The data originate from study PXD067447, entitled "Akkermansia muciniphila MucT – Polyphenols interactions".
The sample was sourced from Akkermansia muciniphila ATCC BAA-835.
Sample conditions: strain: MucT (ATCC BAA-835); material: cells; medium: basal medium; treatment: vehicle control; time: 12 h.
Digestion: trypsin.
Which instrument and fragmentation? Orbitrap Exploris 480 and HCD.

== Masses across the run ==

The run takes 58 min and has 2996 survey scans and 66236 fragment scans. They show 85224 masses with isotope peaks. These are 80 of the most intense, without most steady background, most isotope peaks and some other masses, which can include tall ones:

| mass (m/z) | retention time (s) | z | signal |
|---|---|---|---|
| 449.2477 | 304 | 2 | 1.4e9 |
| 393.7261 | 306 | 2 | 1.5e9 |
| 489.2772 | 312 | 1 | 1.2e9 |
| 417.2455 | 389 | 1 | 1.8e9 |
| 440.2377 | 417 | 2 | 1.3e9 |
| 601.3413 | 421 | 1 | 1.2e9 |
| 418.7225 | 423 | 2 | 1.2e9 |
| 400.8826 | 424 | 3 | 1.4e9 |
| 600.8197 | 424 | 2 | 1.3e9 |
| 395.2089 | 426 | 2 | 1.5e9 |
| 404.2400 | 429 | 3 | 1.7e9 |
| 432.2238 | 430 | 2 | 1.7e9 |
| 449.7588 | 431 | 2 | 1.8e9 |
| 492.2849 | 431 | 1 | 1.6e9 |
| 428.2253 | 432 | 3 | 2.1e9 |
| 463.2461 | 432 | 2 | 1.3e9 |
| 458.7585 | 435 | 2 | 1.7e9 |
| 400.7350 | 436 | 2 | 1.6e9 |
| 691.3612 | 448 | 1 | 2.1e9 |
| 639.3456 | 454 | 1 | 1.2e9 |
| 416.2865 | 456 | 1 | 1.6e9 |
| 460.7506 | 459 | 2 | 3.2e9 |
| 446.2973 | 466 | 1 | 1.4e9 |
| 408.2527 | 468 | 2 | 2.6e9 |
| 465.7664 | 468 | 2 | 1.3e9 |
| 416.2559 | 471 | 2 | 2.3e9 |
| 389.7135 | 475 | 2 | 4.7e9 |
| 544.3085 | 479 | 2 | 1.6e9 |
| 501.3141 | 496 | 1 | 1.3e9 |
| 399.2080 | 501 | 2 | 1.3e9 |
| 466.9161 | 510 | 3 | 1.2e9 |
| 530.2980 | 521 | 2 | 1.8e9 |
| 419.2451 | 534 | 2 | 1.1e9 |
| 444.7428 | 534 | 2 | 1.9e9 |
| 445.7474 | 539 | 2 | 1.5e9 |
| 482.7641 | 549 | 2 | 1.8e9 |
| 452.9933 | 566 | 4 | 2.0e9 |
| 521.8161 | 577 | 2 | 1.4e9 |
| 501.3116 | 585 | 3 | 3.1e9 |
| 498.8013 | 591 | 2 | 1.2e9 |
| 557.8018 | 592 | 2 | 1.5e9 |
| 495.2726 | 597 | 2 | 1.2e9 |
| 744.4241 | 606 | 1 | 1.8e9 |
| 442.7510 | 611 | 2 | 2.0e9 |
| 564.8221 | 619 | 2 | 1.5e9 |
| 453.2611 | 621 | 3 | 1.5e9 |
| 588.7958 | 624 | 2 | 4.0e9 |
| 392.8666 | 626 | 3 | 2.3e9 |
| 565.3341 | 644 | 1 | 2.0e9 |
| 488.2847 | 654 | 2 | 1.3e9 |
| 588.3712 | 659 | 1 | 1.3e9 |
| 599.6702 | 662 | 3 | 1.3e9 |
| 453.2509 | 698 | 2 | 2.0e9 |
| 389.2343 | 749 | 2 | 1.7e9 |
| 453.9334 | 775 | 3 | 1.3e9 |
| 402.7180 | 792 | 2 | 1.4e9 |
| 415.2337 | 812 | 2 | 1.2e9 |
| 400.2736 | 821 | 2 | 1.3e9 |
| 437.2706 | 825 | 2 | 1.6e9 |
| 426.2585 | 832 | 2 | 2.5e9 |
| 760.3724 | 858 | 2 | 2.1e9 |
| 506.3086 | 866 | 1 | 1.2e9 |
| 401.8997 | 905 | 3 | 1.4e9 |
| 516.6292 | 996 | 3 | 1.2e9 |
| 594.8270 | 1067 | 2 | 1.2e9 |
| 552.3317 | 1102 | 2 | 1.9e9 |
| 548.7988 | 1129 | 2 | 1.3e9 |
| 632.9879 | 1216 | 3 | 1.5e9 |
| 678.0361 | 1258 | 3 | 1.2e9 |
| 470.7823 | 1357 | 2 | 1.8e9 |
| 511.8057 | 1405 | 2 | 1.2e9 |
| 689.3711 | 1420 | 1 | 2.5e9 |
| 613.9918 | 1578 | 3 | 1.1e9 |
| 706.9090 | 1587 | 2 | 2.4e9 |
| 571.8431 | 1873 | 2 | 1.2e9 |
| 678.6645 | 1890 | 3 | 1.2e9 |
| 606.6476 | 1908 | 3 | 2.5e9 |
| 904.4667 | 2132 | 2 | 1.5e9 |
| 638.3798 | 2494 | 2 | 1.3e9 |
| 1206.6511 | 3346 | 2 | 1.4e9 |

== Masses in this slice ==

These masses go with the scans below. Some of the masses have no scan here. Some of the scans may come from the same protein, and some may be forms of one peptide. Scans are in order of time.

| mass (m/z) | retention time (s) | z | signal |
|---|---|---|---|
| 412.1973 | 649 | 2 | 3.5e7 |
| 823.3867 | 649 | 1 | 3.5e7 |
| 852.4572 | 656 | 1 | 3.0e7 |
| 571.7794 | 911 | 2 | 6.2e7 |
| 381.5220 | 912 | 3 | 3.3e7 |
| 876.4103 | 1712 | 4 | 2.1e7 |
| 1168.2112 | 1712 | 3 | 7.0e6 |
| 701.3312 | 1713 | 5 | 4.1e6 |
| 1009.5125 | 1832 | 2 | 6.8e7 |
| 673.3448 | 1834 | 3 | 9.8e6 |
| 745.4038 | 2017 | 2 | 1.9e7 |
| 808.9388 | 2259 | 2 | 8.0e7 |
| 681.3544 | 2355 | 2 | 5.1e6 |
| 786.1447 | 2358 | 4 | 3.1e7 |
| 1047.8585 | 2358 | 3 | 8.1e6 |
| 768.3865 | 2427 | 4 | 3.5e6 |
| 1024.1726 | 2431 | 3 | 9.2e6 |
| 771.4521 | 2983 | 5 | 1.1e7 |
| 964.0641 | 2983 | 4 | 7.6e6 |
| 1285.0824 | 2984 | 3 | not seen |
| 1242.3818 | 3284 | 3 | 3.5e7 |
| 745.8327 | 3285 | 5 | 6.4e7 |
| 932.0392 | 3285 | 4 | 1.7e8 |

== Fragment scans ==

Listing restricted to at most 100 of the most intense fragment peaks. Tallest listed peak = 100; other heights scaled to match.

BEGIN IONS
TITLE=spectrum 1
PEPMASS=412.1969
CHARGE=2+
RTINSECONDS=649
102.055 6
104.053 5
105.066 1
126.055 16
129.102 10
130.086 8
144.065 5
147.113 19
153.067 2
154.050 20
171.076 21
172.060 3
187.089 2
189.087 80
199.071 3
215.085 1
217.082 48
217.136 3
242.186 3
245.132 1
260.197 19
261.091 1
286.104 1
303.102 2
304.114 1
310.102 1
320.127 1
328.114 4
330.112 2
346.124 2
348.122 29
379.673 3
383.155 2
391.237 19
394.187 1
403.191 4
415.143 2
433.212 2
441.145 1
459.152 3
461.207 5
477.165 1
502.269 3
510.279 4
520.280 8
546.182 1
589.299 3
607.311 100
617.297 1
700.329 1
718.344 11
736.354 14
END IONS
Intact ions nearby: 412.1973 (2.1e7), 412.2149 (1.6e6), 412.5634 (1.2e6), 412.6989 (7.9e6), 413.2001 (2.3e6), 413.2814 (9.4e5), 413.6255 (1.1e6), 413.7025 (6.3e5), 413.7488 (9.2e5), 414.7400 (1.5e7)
Interpretation: SESEMLK, confident, 99%
From: DNA-directed RNA polymerase subunit alpha (rpoA, B2UL53)
Peak assignments: 147.113 is y1 +K, 260.197 is y2 +L, 391.237 is y3 +M, 520.280 is y4 +E, 607.311 is y5 +S, 736.354 is y6 +E, 217.082 is b2 +SE, 304.114 is b3 +S, 129.102 is y1-H2O, 130.086 is y1-NH3, 242.186 is y2-H2O, 502.269 is y4-H2O, 589.299 is y5-H2O, 718.344 is y6-H2O, 199.071 is b2-H2O, 286.104 is b3-H2O, 415.143 is b4-H2O, 546.182 is b5-H2O, 189.087 is a2, 403.191 is precursor-H2O++, 217.136 is ML-CO internal, 245.132 is ML internal, 261.091 is EM internal, 328.114 is ESE-H2O internal, 330.112 is SEM-H2O internal, 346.124 is ESE internal, 348.122 is SEM internal, 461.207 is SEML internal, 477.165 is ESEM internal, 102.055 is immonium E, 104.053 is immonium M

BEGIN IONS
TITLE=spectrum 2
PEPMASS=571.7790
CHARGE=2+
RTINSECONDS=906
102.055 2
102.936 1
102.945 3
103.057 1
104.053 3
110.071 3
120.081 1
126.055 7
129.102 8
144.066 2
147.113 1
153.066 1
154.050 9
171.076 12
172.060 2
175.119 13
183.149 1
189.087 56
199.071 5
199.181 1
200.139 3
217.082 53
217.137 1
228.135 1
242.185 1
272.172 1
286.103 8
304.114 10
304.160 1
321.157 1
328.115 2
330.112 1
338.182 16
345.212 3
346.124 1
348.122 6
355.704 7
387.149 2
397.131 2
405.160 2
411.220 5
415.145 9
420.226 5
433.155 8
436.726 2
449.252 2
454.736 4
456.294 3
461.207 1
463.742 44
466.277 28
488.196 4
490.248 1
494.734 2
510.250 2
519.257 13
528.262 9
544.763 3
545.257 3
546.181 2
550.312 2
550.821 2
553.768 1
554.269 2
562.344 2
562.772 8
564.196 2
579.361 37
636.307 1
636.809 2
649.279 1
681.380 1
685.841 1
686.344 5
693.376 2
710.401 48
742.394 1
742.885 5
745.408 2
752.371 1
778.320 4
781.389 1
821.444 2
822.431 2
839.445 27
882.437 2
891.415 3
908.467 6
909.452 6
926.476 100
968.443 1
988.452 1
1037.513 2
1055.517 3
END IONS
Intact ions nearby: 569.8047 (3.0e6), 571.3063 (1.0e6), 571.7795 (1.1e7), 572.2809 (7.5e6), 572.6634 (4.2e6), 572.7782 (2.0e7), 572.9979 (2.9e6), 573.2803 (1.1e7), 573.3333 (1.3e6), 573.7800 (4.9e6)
Relative to scan 1, this peptide measures about 319.16 Da heavier. Shared peaks include scan 1's b2 and b3. Moved by the same mass: scan 1's y1 to 466.277 (y3 here), y2 to 579.361 (y4 here), y3 to 710.401 (y5 here), y4 to 839.445 (y6 here), y5 to 926.476 (y7 here).
Interpretation: SESEMLKYR, confident, 99%
From: DNA-directed RNA polymerase subunit alpha (rpoA, B2UL53)
Peak assignments: 175.119 is y1 +R, 338.182 is y2 +Y, 466.277 is y3 +K, 579.361 is y4 +L, 710.401 is y5 +M, 355.704 is y5++, 839.445 is y6 +E, 420.226 is y6++, 926.476 is y7 +S, 463.742 is y7++, 1055.517 is y8 +E, 528.262 is y8++, 217.082 is b2 +SE, 304.114 is b3 +S, 433.155 is b4 +E, 564.196 is b5 +M, 968.443 is b8 +LKY, 321.157 is y2-NH3, 449.252 is y3-NH3, 693.376 is y5-NH3, 411.220 is y6-H2O++, 908.467 is y7-H2O, 909.452 is y7-NH3, 454.736 is y7-H2O++, 1037.513 is y8-H2O, 519.257 is y8-H2O++, 199.071 is b2-H2O, 286.103 is b3-H2O, 415.145 is b4-H2O, 546.181 is b5-H2O, 189.087 is a2, 405.160 is a4, 562.772 is precursor-H2O++, 242.185 is LK internal, 328.115 is ESE-H2O internal, 330.112 is SEM-H2O internal, 346.124 is ESE internal, 348.122 is SEM internal, 461.207 is SEML internal, 102.055 is immonium E, 104.053 is immonium M

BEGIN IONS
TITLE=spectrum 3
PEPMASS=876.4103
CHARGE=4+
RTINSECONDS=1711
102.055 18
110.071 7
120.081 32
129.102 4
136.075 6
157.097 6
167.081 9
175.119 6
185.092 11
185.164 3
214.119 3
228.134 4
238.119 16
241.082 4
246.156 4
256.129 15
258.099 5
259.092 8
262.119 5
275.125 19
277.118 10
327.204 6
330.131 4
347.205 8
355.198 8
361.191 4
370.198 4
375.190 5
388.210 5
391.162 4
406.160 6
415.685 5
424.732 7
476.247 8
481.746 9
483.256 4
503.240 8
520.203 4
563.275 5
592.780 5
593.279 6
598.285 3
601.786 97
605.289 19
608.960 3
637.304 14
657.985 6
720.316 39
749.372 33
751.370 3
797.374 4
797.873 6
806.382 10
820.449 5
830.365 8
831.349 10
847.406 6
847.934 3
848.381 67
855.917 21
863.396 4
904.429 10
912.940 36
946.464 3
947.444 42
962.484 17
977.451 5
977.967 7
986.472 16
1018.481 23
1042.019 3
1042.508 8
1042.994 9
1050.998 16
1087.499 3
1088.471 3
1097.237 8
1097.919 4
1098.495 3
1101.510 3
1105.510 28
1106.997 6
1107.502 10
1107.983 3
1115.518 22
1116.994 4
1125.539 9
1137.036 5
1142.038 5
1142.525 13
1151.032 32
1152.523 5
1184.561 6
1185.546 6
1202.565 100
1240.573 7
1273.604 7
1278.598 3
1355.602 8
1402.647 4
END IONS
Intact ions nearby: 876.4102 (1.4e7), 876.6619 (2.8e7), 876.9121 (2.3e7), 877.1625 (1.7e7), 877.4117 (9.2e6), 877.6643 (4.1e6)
Interpretation: HHLDVFVNYDDKQVNFEEAPSAVQDEETAR, confident, 99%
From: DNA-directed RNA polymerase subunit alpha (rpoA, B2UL53)
Peak assignments: 175.119 is y1 +R, 246.156 is y2 +A, 347.205 is y3 +T, 476.247 is y4 +E, 605.289 is y5 +E, 720.316 is y6 +D, 848.381 is y7 +Q, 947.444 is y8 +V, 1018.481 is y9 +A, 1105.510 is y10 +S, 1202.565 is y11 +P, 601.786 is y11++, 1273.604 is y12 +A, 637.304 is y12++, 1402.647 is y13 +E, 275.125 is b2 +HH, 388.210 is b3 +L, 503.240 is b4 +D, 749.372 is b6 +VF, 375.190 is b6++, 962.484 is b8 +VN, 481.746 is b8++, 1125.539 is b9 +Y, 563.275 is b9++, 1240.573 is b10 +D, 1355.602 is b11 +D, 806.382 is b13++ +KQ, 855.917 is b14++ +V, 912.940 is b15++ +N, 608.960 is b15+++, 986.472 is b16++ +F, 657.985 is b16+++, 1050.998 is b17++ +E, 1115.518 is b18++ +E, 1151.032 is b19++ +A, 1278.598 is b22++ +PSA, 830.365 is y7-H2O, 831.349 is y7-NH3, 415.685 is y7-H2O++, 1087.499 is y10-H2O, 1184.561 is y11-H2O, 1185.546 is y11-NH3, 592.780 is y11-H2O++, 593.279 is y11-NH3++, 370.198 is b3-H2O, 797.374 is b13-H2O++, 797.873 is b13-NH3++, 847.406 is b14-NH3++, 904.429 is b15-NH3++, 977.967 is b16-NH3++, 1106.997 is b18-NH3++, 1142.038 is b19-H2O++, 1142.525 is b19-NH3++, 157.097 is PS-CO internal, 167.081 is PS-H2O internal, 185.092 is PS internal, 214.119 is VN internal, 228.134 is QV internal, 238.119 is APS-H2O internal, 241.082 is EE-H2O internal, 256.129 is APS internal, 259.092 is EE internal, 262.119 is NF internal, 277.118 is FE internal, 330.131 is EEA internal, 355.198 is PSAV internal, 391.162 is NFE internal, 406.160 is FEE internal, 483.256 is PSAVQ internal, 520.203 is NFEE internal, 598.285 is PSAVQD internal, 102.055 is immonium E, 110.071 is immonium H, 120.081 is immonium F, 136.075 is immonium Y, 1107.502 is b18-NH3++ M+1

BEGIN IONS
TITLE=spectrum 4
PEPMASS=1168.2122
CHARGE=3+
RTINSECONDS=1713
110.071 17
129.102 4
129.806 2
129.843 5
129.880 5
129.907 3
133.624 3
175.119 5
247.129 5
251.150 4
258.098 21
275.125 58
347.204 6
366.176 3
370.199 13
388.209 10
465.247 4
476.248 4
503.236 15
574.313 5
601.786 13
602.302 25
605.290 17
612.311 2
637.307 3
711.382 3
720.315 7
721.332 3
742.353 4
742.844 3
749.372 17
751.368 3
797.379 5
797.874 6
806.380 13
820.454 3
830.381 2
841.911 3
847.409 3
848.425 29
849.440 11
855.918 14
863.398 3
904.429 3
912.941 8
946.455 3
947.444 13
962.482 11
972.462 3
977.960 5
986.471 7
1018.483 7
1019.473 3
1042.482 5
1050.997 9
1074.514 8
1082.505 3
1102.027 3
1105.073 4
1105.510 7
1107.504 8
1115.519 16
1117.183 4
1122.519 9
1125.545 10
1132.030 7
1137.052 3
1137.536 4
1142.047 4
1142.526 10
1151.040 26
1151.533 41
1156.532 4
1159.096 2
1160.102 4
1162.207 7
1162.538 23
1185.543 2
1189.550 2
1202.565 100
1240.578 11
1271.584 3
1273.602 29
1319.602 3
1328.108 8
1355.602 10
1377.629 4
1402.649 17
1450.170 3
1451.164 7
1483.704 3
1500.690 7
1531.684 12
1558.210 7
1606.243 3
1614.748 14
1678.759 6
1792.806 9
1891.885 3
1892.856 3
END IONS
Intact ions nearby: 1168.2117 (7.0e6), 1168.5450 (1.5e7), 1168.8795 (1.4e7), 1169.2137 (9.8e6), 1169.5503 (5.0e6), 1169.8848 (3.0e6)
The same neutral mass as scan 3, in a different charge state and at about the same time. Recurring here: scan 3's y8, y9, y10, y11, y11++, y12, y12++ and y13.
Interpretation: HHLDVFVNYDDKQVNFEEAPSAVQDEETAR, confident, 99%
From: DNA-directed RNA polymerase subunit alpha (rpoA, B2UL53)
Peak assignments: 175.119 is y1 +R, 347.204 is y3 +TA, 476.248 is y4 +E, 605.290 is y5 +E, 720.315 is y6 +D, 947.444 is y8 +VQ, 1018.483 is y9 +A, 1105.510 is y10 +S, 1202.565 is y11 +P, 601.786 is y11++, 1273.602 is y12 +A, 637.307 is y12++, 1402.649 is y13 +E, 1531.684 is y14 +E, 1678.759 is y15 +F, 1792.806 is y16 +N, 1891.885 is y17 +V, 1074.514 is y19++ +KQ, 1132.030 is y20++ +D, 1189.550 is y21++ +D, 1377.629 is y24++ +VNY, 1451.164 is y25++ +F, 1500.690 is y26++ +V, 1558.210 is y27++ +D, 1614.748 is y28++ +L, 1122.519 is y29+++ +H, 275.125 is b2 +HH, 388.209 is b3 +L, 503.236 is b4 +D, 602.302 is b5 +V, 749.372 is b6 +F, 962.482 is b8 +VN, 1125.545 is b9 +Y, 1240.578 is b10 +D, 1355.602 is b11 +D, 1483.704 is b12 +K, 742.353 is b12++, 806.380 is b13++ +Q, 855.918 is b14++ +V, 912.941 is b15++ +N, 986.471 is b16++ +F, 1050.997 is b17++ +E, 1115.519 is b18++ +E, 1151.040 is b19++ +A, 1185.543 is y11-NH3, 1606.243 is y28-NH3++, 370.199 is b3-H2O, 797.379 is b13-H2O++, 797.874 is b13-NH3++, 847.409 is b14-NH3++, 904.429 is b15-NH3++, 977.960 is b16-NH3++, 1042.482 is b17-NH3++, 1142.526 is b19-NH3++, 1319.602 is b23-NH3++, 247.129 is a2, 574.313 is a5, 1162.207 is precursor-H2O+++, 1162.538 is precursor-NH3+++, 251.150 is HL internal, 366.176 is HLD internal, 465.247 is HLDV internal, 110.071 is immonium H, 1151.533 is b19++ M+1

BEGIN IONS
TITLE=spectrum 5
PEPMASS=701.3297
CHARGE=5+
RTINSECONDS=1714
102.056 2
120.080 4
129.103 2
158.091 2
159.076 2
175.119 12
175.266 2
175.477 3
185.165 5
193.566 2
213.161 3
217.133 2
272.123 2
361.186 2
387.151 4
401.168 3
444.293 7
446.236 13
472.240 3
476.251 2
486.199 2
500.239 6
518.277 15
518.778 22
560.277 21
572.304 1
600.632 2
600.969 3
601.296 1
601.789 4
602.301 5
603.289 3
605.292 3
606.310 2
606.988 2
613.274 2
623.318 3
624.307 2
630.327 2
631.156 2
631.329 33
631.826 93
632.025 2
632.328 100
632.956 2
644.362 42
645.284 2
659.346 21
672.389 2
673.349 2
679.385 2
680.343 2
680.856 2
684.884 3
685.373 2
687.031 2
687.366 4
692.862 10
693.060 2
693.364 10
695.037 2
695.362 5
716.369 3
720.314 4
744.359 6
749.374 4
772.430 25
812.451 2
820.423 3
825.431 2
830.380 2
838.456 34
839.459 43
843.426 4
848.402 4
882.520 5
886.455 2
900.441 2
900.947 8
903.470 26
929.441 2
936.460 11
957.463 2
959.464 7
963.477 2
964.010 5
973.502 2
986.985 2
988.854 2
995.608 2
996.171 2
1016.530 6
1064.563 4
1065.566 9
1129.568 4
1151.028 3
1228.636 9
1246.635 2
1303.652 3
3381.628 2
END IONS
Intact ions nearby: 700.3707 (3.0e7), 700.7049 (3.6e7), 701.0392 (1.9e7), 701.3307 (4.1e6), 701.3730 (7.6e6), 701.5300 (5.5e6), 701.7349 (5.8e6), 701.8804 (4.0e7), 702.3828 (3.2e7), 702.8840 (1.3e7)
Same neutral mass as scan 3, in a different charge state and at about the same time. The peaks in common include scan 3's b6, b19++, y1, y4, y5, y6 and y11++.
Interpretation: HHLDVFVNYDDKQVNFEEAPSAVQDEETAR, possible, 60% / anything else, possible, 40%
From: DNA-directed RNA polymerase subunit alpha (rpoA, B2UL53), if the peptide is right
Peak assignments: 175.119 is y1 +R, 476.251 is y4 +ETA, 605.292 is y5 +E, 720.314 is y6 +D, 601.789 is y11++, 602.301 is b5, 749.374 is b6 +F, 1151.028 is b19++, 158.091 is y1-NH3, 830.380 is y7-H2O, 929.441 is y8-H2O, 102.056 is immonium E, 120.080 is immonium F
Likely also present: DACTIARVEGIVR (2+, m/z 701.88): 444.293 is y4, 959.464 is b9, 1129.568 is b11, 1228.636 is b12

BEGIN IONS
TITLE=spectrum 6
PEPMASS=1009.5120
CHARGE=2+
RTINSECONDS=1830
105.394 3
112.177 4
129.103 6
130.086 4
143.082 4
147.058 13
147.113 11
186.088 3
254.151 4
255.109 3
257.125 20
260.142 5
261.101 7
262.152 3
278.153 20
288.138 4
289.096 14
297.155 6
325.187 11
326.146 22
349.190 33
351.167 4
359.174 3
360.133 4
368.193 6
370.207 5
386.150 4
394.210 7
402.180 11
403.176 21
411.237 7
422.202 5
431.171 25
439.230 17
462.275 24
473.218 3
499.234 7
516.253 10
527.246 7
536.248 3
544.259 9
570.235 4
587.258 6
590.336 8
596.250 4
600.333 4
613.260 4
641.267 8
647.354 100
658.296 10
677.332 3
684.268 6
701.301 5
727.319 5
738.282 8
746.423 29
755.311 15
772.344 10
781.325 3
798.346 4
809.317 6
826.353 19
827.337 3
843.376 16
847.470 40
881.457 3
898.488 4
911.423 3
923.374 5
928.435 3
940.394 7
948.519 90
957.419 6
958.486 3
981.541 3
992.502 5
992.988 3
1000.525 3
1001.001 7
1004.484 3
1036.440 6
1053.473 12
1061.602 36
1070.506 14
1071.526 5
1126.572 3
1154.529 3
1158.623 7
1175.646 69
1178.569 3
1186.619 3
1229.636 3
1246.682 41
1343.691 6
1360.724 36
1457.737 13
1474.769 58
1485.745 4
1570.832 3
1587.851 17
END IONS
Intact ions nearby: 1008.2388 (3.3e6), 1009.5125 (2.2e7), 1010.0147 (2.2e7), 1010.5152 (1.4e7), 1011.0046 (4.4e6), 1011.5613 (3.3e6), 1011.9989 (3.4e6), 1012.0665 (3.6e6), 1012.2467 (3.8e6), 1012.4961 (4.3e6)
Interpretation: AANC[Propionamide]LNNANITTVGQLAMK, probable, 90%
From: DNA-directed RNA polymerase subunit alpha (rpoA, B2UL53)
Peak assignments: 147.113 is y1 +K, 278.153 is y2 +M, 349.190 is y3 +A, 462.275 is y4 +L, 590.336 is y5 +Q, 647.354 is y6 +G, 746.423 is y7 +V, 847.470 is y8 +T, 948.519 is y9 +T, 1061.602 is y10 +I, 1175.646 is y11 +N, 1246.682 is y12 +A, 1360.724 is y13 +N, 1474.769 is y14 +N, 1587.851 is y15 +L, 881.457 is y16++ +C[Propionamide], 143.082 is b2 +AA, 257.125 is b3 +N, 431.171 is b4 +C[Propionamide], 544.259 is b5 +L, 658.296 is b6 +N, 772.344 is b7 +N, 843.376 is b8 +A, 957.419 is b9 +N, 1070.506 is b10 +I, 129.103 is y1-H2O, 130.086 is y1-NH3, 260.142 is y2-H2O, 1158.623 is y11-NH3, 1343.691 is y13-NH3, 1457.737 is y14-NH3, 1570.832 is y15-NH3, 641.267 is b6-NH3, 755.311 is b7-NH3, 826.353 is b8-NH3, 940.394 is b9-NH3, 1053.473 is b10-NH3, 1154.529 is b11-NH3, 403.176 is a4, 1001.001 is precursor-NH3++, 186.088 is AN internal, 261.101 is NC[Propionamide]-CO internal, 288.138 is C[Propionamide]L internal, 289.096 is NC[Propionamide] internal, 360.133 is ANC[Propionamide] internal, 370.207 is GQLA internal, 402.180 is NC[Propionamide]L internal, 473.218 is ANC[Propionamide]L internal

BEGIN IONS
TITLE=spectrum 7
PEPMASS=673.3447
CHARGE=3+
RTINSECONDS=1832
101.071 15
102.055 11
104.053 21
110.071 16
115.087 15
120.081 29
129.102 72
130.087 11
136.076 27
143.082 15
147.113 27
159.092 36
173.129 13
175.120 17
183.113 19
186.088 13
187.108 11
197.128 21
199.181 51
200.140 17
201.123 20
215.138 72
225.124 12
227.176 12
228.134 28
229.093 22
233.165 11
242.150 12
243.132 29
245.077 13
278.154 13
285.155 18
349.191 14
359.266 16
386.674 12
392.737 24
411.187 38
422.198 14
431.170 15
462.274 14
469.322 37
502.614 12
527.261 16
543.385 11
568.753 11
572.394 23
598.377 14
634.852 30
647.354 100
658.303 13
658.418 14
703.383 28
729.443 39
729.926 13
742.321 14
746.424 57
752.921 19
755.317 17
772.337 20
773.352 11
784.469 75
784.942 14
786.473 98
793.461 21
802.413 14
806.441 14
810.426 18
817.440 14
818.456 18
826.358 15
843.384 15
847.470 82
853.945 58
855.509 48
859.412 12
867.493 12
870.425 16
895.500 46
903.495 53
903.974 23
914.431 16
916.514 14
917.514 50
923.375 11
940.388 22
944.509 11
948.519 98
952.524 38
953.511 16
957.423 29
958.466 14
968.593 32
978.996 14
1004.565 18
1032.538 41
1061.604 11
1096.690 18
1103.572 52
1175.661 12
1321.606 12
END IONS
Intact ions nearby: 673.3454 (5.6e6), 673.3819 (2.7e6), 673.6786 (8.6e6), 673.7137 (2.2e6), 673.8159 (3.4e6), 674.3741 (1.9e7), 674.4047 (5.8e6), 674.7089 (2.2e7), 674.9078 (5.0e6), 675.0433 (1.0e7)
The same neutral mass as scan 6, at another charge and at about the same time. Shared peaks include that scan's y2, y3, y4, y6, y7, y8, y9 and y10.
Interpretation: AANC[Propionamide]LNNANITTVGQLAMK, likely, 70% / anything else, unlikely, 30%
From: DNA-directed RNA polymerase subunit alpha (rpoA, B2UL53), if the peptide is right
Peak assignments: 147.113 is y1 +K, 278.154 is y2 +M, 349.191 is y3 +A, 462.274 is y4 +L, 647.354 is y6 +GQ, 746.424 is y7 +V, 847.470 is y8 +T, 948.519 is y9 +T, 1061.604 is y10 +I, 143.082 is b2 +AA, 431.170 is b4 +NC[Propionamide], 658.303 is b6 +LN, 772.337 is b7 +N, 843.384 is b8 +A, 957.423 is b9 +N, 129.102 is y1-H2O, 130.087 is y1-NH3, 755.317 is b7-NH3, 826.358 is b8-NH3, 940.388 is b9-NH3, 115.087 is a2, 285.155 is VGQ internal, 101.071 is immonium Q, 104.053 is immonium M

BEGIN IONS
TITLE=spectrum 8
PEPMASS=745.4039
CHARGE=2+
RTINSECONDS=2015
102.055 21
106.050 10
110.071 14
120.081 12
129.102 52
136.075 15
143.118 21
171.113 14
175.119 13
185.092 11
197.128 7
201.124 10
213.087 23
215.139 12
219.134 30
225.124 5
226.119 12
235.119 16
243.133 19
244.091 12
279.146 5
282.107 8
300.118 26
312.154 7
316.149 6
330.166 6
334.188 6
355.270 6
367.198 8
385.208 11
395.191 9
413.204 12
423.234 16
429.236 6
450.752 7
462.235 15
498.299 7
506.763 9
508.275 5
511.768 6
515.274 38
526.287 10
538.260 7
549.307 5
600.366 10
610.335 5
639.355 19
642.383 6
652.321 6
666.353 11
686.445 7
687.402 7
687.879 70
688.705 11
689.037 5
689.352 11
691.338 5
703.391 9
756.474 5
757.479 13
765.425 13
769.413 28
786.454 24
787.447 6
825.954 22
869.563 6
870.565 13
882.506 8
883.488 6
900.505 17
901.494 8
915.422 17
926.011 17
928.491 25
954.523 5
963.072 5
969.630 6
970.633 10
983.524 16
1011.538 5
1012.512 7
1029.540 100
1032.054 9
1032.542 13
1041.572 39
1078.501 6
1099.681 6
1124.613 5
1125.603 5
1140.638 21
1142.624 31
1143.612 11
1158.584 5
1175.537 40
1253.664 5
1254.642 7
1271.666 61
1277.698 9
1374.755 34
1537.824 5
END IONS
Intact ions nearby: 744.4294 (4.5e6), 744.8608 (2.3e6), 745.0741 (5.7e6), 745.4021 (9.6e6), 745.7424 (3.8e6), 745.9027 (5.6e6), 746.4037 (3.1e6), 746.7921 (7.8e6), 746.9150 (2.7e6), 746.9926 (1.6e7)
Interpretation: KLLNMSVNEIELS, confident, 99%
From: DNA-directed RNA polymerase subunit alpha (rpoA, B2UL53)
Peak assignments: 106.050 is y1 +S, 219.134 is y2 +L, 355.270 is b3 +KLL, 786.454 is b7, 900.505 is b8 +N, 450.752 is b8++, 1029.540 is b9 +E, 515.274 is b9++, 1142.624 is b10 +I, 1271.666 is b11 +E, 201.124 is y2-H2O, 330.166 is y3-H2O, 1011.538 is b9-H2O, 1012.512 is b9-NH3, 506.763 is b9-NH3++, 1124.613 is b10-H2O, 1125.603 is b10-NH3, 1253.664 is b11-H2O, 1254.642 is b11-NH3, 102.055 is immonium E

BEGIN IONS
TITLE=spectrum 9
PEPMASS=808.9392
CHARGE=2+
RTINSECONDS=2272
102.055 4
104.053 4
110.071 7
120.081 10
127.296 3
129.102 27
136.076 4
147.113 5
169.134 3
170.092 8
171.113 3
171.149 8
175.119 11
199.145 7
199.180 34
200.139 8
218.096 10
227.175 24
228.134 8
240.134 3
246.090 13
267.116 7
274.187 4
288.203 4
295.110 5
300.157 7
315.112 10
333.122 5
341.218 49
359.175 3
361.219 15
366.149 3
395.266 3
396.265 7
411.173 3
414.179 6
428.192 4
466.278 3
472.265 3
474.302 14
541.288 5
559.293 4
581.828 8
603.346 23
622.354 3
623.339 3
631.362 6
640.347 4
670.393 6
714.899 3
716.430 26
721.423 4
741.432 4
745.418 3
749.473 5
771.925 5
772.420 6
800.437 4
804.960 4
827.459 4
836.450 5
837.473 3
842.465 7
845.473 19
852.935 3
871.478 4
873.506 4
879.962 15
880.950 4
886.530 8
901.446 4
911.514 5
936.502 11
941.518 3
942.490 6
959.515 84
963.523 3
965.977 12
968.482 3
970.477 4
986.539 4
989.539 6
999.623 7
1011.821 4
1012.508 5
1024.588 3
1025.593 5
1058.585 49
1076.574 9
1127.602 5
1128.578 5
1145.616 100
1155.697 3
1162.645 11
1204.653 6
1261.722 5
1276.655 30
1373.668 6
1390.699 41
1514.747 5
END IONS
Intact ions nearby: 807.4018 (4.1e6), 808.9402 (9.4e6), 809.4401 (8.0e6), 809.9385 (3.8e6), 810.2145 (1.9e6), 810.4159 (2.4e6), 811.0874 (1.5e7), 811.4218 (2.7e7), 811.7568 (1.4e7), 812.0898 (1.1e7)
Interpretation: LLNMSVNEIELSVR, confident, 99%
From: DNA-directed RNA polymerase subunit alpha (rpoA, B2UL53)
Peak assignments: 175.119 is y1 +R, 274.187 is y2 +V, 361.219 is y3 +S, 474.302 is y4 +L, 603.346 is y5 +E, 716.430 is y6 +I, 845.473 is y7 +E, 959.515 is y8 +N, 1058.585 is y9 +V, 1145.616 is y10 +S, 1276.655 is y11 +M, 1390.699 is y12 +N, 227.175 is b2 +LL, 341.218 is b3 +N, 559.293 is b5 +MS, 901.446 is b8 +VNE, 827.459 is y7-H2O, 942.490 is y8-NH3, 1127.602 is y10-H2O, 1373.668 is y12-NH3, 640.347 is b6-H2O, 199.180 is a2, 200.139 is LN-CO internal, 218.096 is NM-CO internal, 228.134 is LN internal, 246.090 is NM internal, 315.112 is NMS-H2O internal, 333.122 is NMS internal, 359.175 is LNM internal, 102.055 is immonium E, 104.053 is immonium M
Likely also present: VVLNDPKAPVEVVLSENGSEGVIHALVYRK (4+, m/z 808.70): 147.113 is y1, 199.145 is b2, 466.278 is y3, 886.530 is y7, 1155.697 is y10, 1162.645 is b11, 1261.722 is b12

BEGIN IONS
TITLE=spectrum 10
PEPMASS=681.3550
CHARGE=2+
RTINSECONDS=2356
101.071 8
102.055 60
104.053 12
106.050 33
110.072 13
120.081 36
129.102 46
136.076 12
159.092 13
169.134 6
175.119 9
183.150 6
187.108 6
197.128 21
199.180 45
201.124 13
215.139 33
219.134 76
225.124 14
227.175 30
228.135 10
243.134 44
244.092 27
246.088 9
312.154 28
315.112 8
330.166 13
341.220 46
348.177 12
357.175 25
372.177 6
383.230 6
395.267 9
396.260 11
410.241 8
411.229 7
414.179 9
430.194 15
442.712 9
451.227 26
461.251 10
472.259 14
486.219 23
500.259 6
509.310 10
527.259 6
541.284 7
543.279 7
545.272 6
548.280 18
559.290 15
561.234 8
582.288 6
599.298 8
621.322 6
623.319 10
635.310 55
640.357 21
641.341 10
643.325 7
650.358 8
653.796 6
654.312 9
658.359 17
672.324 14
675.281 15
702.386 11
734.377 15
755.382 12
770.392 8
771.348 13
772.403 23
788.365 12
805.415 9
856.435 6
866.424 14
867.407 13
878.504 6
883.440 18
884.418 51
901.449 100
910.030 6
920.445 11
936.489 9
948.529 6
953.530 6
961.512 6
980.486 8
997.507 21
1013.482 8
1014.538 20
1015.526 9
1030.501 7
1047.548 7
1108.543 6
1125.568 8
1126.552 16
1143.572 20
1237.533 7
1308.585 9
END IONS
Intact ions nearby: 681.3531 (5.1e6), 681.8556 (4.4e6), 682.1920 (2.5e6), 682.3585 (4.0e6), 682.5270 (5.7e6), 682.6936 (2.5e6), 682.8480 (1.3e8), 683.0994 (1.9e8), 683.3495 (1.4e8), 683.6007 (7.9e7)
Relative to scan 8, the neutral mass is about 128.10 Da lighter. The peaks in common include scan 8's y1 and y2. Moved by the same mass: scan 8's b3 to 227.175 (b2 here), b7 to 658.359 (b6 here), b8 to 772.403 (b7 here), b9 to 901.449 (b8 here), b10 to 1014.538 (b9 here).
Interpretation: LLNMSVNEIELS, confident, 99%
From: DNA-directed RNA polymerase subunit alpha (rpoA, B2UL53)
Peak assignments: 106.050 is y1 +S, 219.134 is y2 +L, 348.177 is y3 +E, 227.175 is b2 +LL, 341.220 is b3 +N, 472.259 is b4 +M, 559.290 is b5 +S, 658.359 is b6 +V, 772.403 is b7 +N, 901.449 is b8 +E, 1014.538 is b9 +I, 1143.572 is b10 +E, 201.124 is y2-H2O, 330.166 is y3-H2O, 541.284 is b5-H2O, 755.382 is b7-NH3, 883.440 is b8-H2O, 884.418 is b8-NH3, 997.507 is b9-NH3, 1125.568 is b10-H2O, 1126.552 is b10-NH3, 199.180 is a2, 187.108 is SV internal, 215.139 is EI-CO internal, 225.124 is EI-H2O internal, 228.135 is LN internal, 243.134 is EI internal, 244.092 is NE internal, 357.175 is NEI internal, 372.177 is EIE internal, 430.194 is SVNE internal, 486.219 is NEIE internal, 102.055 is immonium E, 104.053 is immonium M

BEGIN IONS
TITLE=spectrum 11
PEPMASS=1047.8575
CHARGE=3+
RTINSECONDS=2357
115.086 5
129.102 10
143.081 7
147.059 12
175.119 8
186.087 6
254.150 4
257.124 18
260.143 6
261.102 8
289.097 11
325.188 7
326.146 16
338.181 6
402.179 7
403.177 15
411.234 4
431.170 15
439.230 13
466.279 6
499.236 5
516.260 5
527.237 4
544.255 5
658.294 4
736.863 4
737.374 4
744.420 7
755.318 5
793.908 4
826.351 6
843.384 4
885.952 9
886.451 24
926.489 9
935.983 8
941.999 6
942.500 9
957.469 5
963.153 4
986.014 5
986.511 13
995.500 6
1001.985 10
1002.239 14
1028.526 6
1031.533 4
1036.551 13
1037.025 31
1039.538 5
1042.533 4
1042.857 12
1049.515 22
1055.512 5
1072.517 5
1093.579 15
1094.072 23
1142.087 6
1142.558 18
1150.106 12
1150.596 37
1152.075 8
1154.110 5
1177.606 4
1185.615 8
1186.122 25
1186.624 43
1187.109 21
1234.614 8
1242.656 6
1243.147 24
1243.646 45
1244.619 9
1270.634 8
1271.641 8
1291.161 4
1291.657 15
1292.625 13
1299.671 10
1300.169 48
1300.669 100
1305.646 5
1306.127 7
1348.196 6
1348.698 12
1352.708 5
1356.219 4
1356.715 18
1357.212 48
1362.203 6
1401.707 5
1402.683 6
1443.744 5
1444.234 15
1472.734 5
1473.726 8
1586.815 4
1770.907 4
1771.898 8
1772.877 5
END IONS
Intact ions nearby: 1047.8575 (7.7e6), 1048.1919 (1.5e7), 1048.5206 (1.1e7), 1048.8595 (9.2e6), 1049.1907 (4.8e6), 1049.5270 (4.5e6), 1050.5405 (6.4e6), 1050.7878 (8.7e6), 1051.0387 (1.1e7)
Compared with scan 6, the neutral mass is about 1123.54 Da heavier. Recurring here: scan 6's b2, b3, b4, b5, b6 and b8. Moved by the same mass: scan 6's y1 to 1270.634 (y10 here), y2 to 1401.707 (y11 here), y3 to 1472.734 (y12 here), y6 to 1770.907 (y15 here).
Interpretation: AANC[Propionamide]LNNANITTVGQLAMKSESEMLKYR, probable, 90%
From: DNA-directed RNA polymerase subunit alpha (rpoA, B2UL53)
Peak assignments: 175.119 is y1 +R, 338.181 is y2 +Y, 466.279 is y3 +K, 926.489 is y7, 1055.512 is y8 +E, 1142.558 is y9 +S, 1270.634 is y10 +K, 1401.707 is y11 +M, 1472.734 is y12 +A, 736.863 is y12++, 1770.907 is y15 +GQL, 885.952 is y15++, 986.014 is y17++ +TV, 1150.106 is y20++ +NIT, 1185.615 is y21++ +A, 1242.656 is y22++ +N, 1299.671 is y23++ +N, 1356.219 is y24++ +L, 143.081 is b2 +AA, 257.124 is b3 +N, 431.170 is b4 +C[Propionamide], 544.255 is b5 +L, 658.294 is b6 +N, 843.384 is b8 +NA, 1152.075 is b22++, 1402.683 is b26++, 1291.161 is y23-NH3++, 527.237 is b5-NH3, 755.318 is b7-NH3, 826.351 is b8-NH3, 115.086 is a2, 403.177 is a4, 516.260 is a5, 1271.641 is y10 M+1, 1473.726 is y12 M+1, 1771.898 is y15 M+1

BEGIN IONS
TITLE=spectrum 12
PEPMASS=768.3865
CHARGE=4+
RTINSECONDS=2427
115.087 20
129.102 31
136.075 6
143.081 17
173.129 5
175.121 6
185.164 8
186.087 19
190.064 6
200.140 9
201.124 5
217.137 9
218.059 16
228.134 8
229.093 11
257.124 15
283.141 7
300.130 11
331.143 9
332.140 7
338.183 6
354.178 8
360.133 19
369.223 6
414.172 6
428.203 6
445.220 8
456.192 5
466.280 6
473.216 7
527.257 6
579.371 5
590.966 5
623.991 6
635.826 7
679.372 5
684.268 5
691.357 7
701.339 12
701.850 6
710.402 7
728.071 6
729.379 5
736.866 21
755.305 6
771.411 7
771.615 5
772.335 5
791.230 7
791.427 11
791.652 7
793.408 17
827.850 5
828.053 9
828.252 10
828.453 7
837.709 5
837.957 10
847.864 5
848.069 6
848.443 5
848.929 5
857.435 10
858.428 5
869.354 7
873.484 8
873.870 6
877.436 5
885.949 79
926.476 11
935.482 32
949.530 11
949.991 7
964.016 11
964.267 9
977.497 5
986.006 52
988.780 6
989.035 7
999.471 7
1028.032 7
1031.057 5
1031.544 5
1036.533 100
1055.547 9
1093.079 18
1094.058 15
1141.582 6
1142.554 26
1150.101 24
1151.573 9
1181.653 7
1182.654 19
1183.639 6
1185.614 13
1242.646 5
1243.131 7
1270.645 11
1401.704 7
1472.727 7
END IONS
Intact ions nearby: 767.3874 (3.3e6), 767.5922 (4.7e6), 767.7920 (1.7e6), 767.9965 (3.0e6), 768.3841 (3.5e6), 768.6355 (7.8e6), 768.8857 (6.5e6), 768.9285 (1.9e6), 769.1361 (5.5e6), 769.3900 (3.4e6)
Against scan 11, this peptide measures about 71.03 Da lighter. The peaks in common include that scan's y11, y12, y12++, y15++, y17++, y20++, y21++ and y22++. Shifted by that mass: scan 11's b4 to 360.133, b5 to 473.216, b8 to 772.335.
Interpretation: AANCLNNANITTVGQLAMKSESEMLKYR, confident, 99%
From: DNA-directed RNA polymerase subunit alpha (rpoA, B2UL53)
Peak assignments: 175.121 is y1 +R, 338.183 is y2 +Y, 466.280 is y3 +K, 710.402 is y5 +ML, 926.476 is y7 +SE, 1142.554 is y9 +SE, 1270.645 is y10 +K, 635.826 is y10++, 1401.704 is y11 +M, 701.339 is y11++, 1472.727 is y12 +A, 736.866 is y12++, 793.408 is y13++ +L, 857.435 is y14++ +Q, 885.949 is y15++ +G, 590.966 is y15+++, 935.482 is y16++ +V, 623.991 is y16+++, 986.006 is y17++ +T, 1036.533 is y18++ +T, 691.357 is y18+++, 1093.079 is y19++ +I, 1150.101 is y20++ +N, 1185.614 is y21++ +A, 1242.646 is y22++ +N, 143.081 is b2 +AA, 257.124 is b3 +N, 360.133 is b4 +C, 473.216 is b5 +L, 772.335 is b8 +NNA, 999.471 is b10 +NI, 848.443 is y14-H2O++, 848.929 is y14-NH3++, 877.436 is y15-NH3++, 977.497 is y17-NH3++, 1141.582 is y20-NH3++, 456.192 is b5-NH3, 684.268 is b7-NH3, 755.305 is b8-NH3, 869.354 is b9-NH3, 115.087 is a2, 332.140 is a4, 445.220 is a5, 173.129 is TV-CO internal, 186.087 is AN internal, 190.064 is NC-CO internal, 200.140 is LN-CO internal, 201.124 is TV internal, 218.059 is NC internal, 228.134 is LN internal, 229.093 is NN internal, 300.130 is NNA internal, 331.143 is NCL internal, 414.172 is NNAN internal, 136.075 is immonium Y

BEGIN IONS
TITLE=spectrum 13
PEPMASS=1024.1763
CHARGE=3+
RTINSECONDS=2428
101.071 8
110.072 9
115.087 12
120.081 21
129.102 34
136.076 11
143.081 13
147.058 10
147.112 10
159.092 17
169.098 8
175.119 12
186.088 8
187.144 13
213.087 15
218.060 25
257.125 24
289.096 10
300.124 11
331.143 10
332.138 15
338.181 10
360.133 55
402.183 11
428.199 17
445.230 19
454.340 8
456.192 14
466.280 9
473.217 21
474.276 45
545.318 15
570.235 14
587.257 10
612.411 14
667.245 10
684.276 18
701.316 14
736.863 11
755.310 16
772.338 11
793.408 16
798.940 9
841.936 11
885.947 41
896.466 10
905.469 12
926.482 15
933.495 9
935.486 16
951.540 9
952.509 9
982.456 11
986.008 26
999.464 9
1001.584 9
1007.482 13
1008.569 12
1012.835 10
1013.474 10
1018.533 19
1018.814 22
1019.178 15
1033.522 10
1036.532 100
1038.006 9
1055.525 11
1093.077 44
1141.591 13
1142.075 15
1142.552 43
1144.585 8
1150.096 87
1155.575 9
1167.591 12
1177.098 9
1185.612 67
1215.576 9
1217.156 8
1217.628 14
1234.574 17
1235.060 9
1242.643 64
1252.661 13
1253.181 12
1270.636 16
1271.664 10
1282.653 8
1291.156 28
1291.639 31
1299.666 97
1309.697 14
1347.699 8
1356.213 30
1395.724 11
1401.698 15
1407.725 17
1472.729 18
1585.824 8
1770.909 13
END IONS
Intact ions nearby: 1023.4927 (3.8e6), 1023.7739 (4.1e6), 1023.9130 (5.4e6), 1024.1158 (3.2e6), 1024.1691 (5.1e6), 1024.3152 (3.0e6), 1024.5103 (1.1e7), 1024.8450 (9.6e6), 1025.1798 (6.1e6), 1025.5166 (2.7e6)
The same neutral mass as scan 12, at another charge and at about the same time. Recurring here: scan 12's y15++, y16++, y17++, y18++, y19++, y20++, y21++ and y22++.
Interpretation: AANCLNNANITTVGQLAMKSESEMLKYR, confident, 99%
From: DNA-directed RNA polymerase subunit alpha (rpoA, B2UL53)
Peak assignments: 175.119 is y1 +R, 338.181 is y2 +Y, 466.280 is y3 +K, 926.482 is y7, 1055.525 is y8 +E, 1142.552 is y9 +S, 1270.636 is y10 +K, 1401.698 is y11 +M, 1472.729 is y12 +A, 736.863 is y12++, 1585.824 is y13 +L, 793.408 is y13++, 1770.909 is y15 +GQ, 885.947 is y15++, 935.486 is y16++ +V, 986.008 is y17++ +T, 1036.532 is y18++ +T, 1093.077 is y19++ +I, 1150.096 is y20++ +N, 1185.612 is y21++ +A, 1242.643 is y22++ +N, 1299.666 is y23++ +N, 1356.213 is y24++ +L, 1407.725 is y25++ +C, 143.081 is b2 +AA, 257.125 is b3 +N, 360.133 is b4 +C, 473.217 is b5 +L, 587.257 is b6 +N, 701.316 is b7 +N, 772.338 is b8 +A, 999.464 is b10 +NI, 1141.591 is y20-NH3++, 1177.098 is y21-NH3++, 1291.156 is y23-NH3++, 1347.699 is y24-NH3++, 456.192 is b5-NH3, 570.235 is b6-NH3, 684.276 is b7-NH3, 755.310 is b8-NH3, 982.456 is b10-NH3, 115.087 is a2, 332.138 is a4, 186.088 is AN internal, 218.060 is NC internal, 289.096 is ANC internal, 331.143 is NCL internal, 402.183 is ANCL internal, 101.071 is immonium Q, 136.076 is immonium Y

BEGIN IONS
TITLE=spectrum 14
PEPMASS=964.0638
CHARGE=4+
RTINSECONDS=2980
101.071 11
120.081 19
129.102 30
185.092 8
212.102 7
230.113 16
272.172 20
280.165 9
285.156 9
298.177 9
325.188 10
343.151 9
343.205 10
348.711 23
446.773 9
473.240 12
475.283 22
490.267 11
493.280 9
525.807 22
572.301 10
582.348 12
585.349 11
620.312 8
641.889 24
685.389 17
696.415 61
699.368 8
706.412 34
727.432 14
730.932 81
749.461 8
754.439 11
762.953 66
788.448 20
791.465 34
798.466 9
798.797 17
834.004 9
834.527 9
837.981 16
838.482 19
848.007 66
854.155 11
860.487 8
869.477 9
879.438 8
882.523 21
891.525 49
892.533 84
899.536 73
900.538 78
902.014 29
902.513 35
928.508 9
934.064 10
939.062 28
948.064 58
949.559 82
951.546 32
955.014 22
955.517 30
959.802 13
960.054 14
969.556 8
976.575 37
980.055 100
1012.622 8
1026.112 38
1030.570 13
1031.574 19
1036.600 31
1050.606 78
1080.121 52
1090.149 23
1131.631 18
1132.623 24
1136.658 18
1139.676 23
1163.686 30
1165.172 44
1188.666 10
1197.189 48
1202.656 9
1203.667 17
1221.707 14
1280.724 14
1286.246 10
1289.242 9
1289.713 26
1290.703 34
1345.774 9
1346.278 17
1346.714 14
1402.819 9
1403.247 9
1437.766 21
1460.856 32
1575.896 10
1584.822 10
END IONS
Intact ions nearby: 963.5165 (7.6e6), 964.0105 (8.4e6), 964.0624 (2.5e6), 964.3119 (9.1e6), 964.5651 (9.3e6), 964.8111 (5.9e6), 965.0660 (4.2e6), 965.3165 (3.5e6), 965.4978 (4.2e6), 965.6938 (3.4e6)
Interpretation: KSLNEIKDKLLELGLSLGVQVDPSLLTGPVPQAKPR, confident, 99%
From: DNA-directed RNA polymerase subunit alpha (rpoA, B2UL53)
Peak assignments: 272.172 is y2 +PR, 696.415 is y6, 348.711 is y6++, 892.533 is y8 +PV, 446.773 is y8++, 949.559 is y9 +G, 475.283 is y9++, 1050.606 is y10 +T, 525.807 is y10++, 1163.686 is y11 +L, 582.348 is y11++, 1460.856 is y14 +PSL, 730.932 is y14++, 1575.896 is y15 +D, 788.448 is y15++, 837.981 is y16++ +V, 902.014 is y17++ +Q, 951.546 is y18++ +V, 980.055 is y19++ +G, 1036.600 is y20++ +L, 1080.121 is y21++ +S, 1136.658 is y22++ +L, 1165.172 is y23++ +G, 1221.707 is y24++ +L, 572.301 is b5, 685.389 is b6 +I, 928.508 is b8 +KD, 585.349 is b10++ +KL, 641.889 is b11++ +L, 706.412 is b12++ +E, 762.953 is b13++ +L, 791.465 is b14++ +G, 848.007 is b15++ +L, 891.525 is b16++ +S, 948.064 is b17++ +L, 976.575 is b18++ +G, 1026.112 is b19++ +V, 1090.149 is b20++ +Q, 1139.676 is b21++ +V, 1197.189 is b22++ +D, 798.466 is b22+++, 1289.242 is b24++ +PS, 1345.774 is b25++ +L, 754.439 is b13-NH3++, 882.523 is b16-H2O++, 939.062 is b17-H2O++, 1188.666 is b22-NH3++, 1280.724 is b24-NH3++, 959.802 is precursor-NH3++++, 185.092 is PS internal, 280.165 is PSL-H2O internal, 285.156 is GVQ internal, 298.177 is PSL internal, 325.188 is VPQ internal, 101.071 is immonium Q, 798.797 is b22+++ M+1, 838.482 is y16++ M+1, 902.513 is y17++ M+1, 960.054 is precursor-NH3++++ M+1, 1346.278 is b25++ M+1
Likely also present: QTLFFSATMPPVIAGFAK (2+, m/z 963.51): 230.113 is b2, 490.267 is b4, 493.280 is y5, 899.536 is y9, 1030.570 is y10, 1131.631 is y11, 1202.656 is y12

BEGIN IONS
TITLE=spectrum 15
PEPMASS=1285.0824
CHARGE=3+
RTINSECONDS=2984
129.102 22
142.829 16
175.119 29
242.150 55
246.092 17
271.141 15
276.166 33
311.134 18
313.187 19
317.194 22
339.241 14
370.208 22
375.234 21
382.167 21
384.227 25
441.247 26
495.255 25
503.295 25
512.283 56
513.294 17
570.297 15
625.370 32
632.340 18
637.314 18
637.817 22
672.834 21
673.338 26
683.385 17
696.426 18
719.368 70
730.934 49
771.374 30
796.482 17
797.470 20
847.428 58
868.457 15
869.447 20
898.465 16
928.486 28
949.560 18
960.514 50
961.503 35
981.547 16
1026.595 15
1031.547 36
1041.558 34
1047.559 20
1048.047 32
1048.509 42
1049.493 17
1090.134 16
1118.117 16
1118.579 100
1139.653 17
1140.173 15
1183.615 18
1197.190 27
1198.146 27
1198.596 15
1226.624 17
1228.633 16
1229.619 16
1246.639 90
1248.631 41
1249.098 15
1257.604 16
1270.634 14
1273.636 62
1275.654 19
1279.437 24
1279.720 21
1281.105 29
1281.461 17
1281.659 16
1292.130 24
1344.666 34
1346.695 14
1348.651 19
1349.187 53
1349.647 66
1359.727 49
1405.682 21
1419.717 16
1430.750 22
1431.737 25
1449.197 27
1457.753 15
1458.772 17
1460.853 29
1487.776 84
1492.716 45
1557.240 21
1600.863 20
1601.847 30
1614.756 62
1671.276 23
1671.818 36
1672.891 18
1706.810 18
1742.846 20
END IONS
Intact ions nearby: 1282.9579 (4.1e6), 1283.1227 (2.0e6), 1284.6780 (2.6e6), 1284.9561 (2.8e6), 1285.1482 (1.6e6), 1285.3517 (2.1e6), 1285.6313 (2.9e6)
The same neutral mass as scan 14, in a different charge state and at about the same time. Recurring here: scan 14's b20++, b21++, b22++, y6, y9, y14 and y14++.
Interpretation: KSLNEIKDKLLELGLSLGVQVDPSLLTGPVPQAKPR, possible, 60% / anything else, possible, 40%
From: DNA-directed RNA polymerase subunit alpha (rpoA, B2UL53), if the peptide is right
Peak assignments: 175.119 is y1 +R, 696.426 is y6, 949.560 is y9 +GPV, 1460.853 is y14, 730.934 is y14++, 1090.134 is b20++, 1139.653 is b21++ +V, 1197.190 is b22++ +D
Likely also present: MNPLKGACIIGQSGGPTAVINASALGAIQSALQSEQVTR (3+, m/z 1284.67): 246.092 is b2, 276.166 is y2, 375.234 is y3, 503.295 is y4, 632.340 is y5, 719.368 is y6, 847.428 is y7, 960.514 is y8, 1031.547 is y9, 1041.558 is b10, 1118.579 is y10, 1246.639 is y11, 1359.727 is y12, 1430.750 is y13, 1487.776 is y14, 1600.863 is y15

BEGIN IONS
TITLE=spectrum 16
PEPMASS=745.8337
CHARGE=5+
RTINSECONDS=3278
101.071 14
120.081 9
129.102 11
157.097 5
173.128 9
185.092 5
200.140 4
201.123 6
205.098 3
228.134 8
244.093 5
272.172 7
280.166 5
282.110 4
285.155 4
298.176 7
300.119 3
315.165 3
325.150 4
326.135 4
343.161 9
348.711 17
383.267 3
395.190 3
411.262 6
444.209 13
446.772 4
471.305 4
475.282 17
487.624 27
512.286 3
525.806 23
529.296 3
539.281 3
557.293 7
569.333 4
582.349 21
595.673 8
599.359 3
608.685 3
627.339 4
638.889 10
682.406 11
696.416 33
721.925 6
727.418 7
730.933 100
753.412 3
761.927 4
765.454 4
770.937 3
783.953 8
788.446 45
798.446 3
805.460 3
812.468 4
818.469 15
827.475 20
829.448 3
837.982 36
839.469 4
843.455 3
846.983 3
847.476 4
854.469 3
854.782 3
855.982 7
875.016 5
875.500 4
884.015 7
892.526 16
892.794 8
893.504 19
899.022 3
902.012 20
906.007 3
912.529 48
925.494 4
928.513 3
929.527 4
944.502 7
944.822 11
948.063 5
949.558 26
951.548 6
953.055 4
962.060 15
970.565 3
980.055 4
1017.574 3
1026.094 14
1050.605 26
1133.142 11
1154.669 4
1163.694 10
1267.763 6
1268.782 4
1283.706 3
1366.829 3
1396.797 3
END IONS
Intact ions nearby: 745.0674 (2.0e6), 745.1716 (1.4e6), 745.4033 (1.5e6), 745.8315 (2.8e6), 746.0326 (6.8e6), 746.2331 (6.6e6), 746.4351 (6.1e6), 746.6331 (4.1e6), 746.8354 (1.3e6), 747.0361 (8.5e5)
Against scan 14, the neutral mass is about 128.09 Da lighter. The peaks in common include that scan's y11, y11++, y14++, y15++, y16++, y17++, y18++ and y19++. Shifted by that mass, divided by the ion's charge: scan 14's b5 to 444.209 (b4 here), b6 to 557.293 (b5 here), b14++ to 727.418 (b13++ here), b15++ to 783.953 (b14++ here), b16++ to 827.475 (b15++ here).
Interpretation: SLNEIKDKLLELGLSLGVQVDPSLLTGPVPQAKPR, confident, 99%
From: DNA-directed RNA polymerase subunit alpha (rpoA, B2UL53)
Peak assignments: 272.172 is y2 +PR, 471.305 is y4 +AK, 599.359 is y5 +Q, 696.416 is y6 +P, 348.711 is y6++, 446.772 is y8++ +PV, 949.558 is y9 +G, 475.282 is y9++, 1050.605 is y10 +T, 525.806 is y10++, 1163.694 is y11 +L, 582.349 is y11++, 638.889 is y12++ +L, 682.406 is y13++ +S, 730.933 is y14++ +P, 487.624 is y14+++, 788.446 is y15++ +D, 837.982 is y16++ +V, 902.012 is y17++ +Q, 951.548 is y18++ +V, 980.055 is y19++ +G, 201.123 is b2 +SL, 315.165 is b3 +N, 444.209 is b4 +E, 557.293 is b5 +I, 928.513 is b8 +KDK, 1154.669 is b10 +LL, 1396.797 is b12 +EL, 727.418 is b13++ +G, 783.953 is b14++ +L, 827.475 is b15++ +S, 884.015 is b16++ +L, 912.529 is b17++ +G, 608.685 is b17+++, 962.060 is b18++ +V, 1026.094 is b19++ +Q, 1133.142 is b21++ +VD, 875.500 is y8-NH3, 721.925 is y14-H2O++, 893.504 is y17-NH3++, 539.281 is b5-H2O, 569.333 is b10-NH3++, 818.469 is b15-H2O++, 875.016 is b16-H2O++, 953.055 is b18-H2O++, 1017.574 is b19-NH3++, 173.128 is a2, 529.296 is a5, 129.102 is GV-CO internal, 157.097 is GV internal, 185.092 is PS internal, 200.140 is AK internal, 228.134 is LN internal, 244.093 is NE internal, 280.166 is PSL-H2O internal, 282.110 is DPS-H2O internal, 285.155 is GVQ internal, 298.176 is PSL internal, 300.119 is DPS internal, 343.161 is QVD internal, 411.262 is PSLL internal, 101.071 is immonium Q

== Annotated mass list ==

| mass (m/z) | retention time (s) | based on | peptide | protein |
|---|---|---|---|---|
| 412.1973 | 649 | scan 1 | SESEMLK | rpoA |
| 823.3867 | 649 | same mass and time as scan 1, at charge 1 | SESEMLK | rpoA |
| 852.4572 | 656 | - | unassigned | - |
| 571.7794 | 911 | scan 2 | SESEMLKYR | rpoA |
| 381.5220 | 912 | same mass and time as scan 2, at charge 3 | SESEMLKYR | rpoA |
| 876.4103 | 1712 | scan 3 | HHLDVFVNYDDKQVNFEEAPSAVQDEETAR | rpoA |
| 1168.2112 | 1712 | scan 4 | HHLDVFVNYDDKQVNFEEAPSAVQDEETAR | rpoA |
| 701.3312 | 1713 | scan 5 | HHLDVFVNYDDKQVNFEEAPSAVQDEETAR (uncertain) | rpoA, if the peptide is right |
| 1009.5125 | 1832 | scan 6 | AANC[Propionamide]LNNANITTVGQLAMK | rpoA |
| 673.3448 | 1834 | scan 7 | AANC[Propionamide]LNNANITTVGQLAMK (uncertain) | rpoA, if the peptide is right |
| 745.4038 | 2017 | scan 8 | KLLNMSVNEIELS | rpoA |
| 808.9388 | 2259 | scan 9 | LLNMSVNEIELSVR | rpoA |
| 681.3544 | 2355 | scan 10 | LLNMSVNEIELS | rpoA |
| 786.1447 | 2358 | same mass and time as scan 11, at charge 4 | AANC[Propionamide]LNNANITTVGQLAMKSESEMLKYR | rpoA |
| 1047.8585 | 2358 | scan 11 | AANC[Propionamide]LNNANITTVGQLAMKSESEMLKYR | rpoA |
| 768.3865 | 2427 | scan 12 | AANCLNNANITTVGQLAMKSESEMLKYR | rpoA |
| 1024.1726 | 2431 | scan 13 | AANCLNNANITTVGQLAMKSESEMLKYR | rpoA |
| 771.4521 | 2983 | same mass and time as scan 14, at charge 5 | KSLNEIKDKLLELGLSLGVQVDPSLLTGPVPQAKPR | rpoA |
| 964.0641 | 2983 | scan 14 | KSLNEIKDKLLELGLSLGVQVDPSLLTGPVPQAKPR | rpoA |
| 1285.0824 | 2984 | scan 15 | KSLNEIKDKLLELGLSLGVQVDPSLLTGPVPQAKPR (uncertain) | rpoA, if the peptide is right |
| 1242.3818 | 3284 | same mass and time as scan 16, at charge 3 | SLNEIKDKLLELGLSLGVQVDPSLLTGPVPQAKPR | rpoA |
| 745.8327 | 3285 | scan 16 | SLNEIKDKLLELGLSLGVQVDPSLLTGPVPQAKPR | rpoA |
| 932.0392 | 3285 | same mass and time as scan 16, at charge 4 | SLNEIKDKLLELGLSLGVQVDPSLLTGPVPQAKPR | rpoA |

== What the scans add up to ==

- Scans 1, 2, 3, 4, 6, 8, 9, 10, 11, 12, 13, 14 and 16: 10 peptides of DNA-directed RNA polymerase subunit alpha (rpoA, B2UL53). These scans cover residues 236-265, 268-310 and 315-350 of its 374 residues. Scans 5, 7 and 15 may belong here too.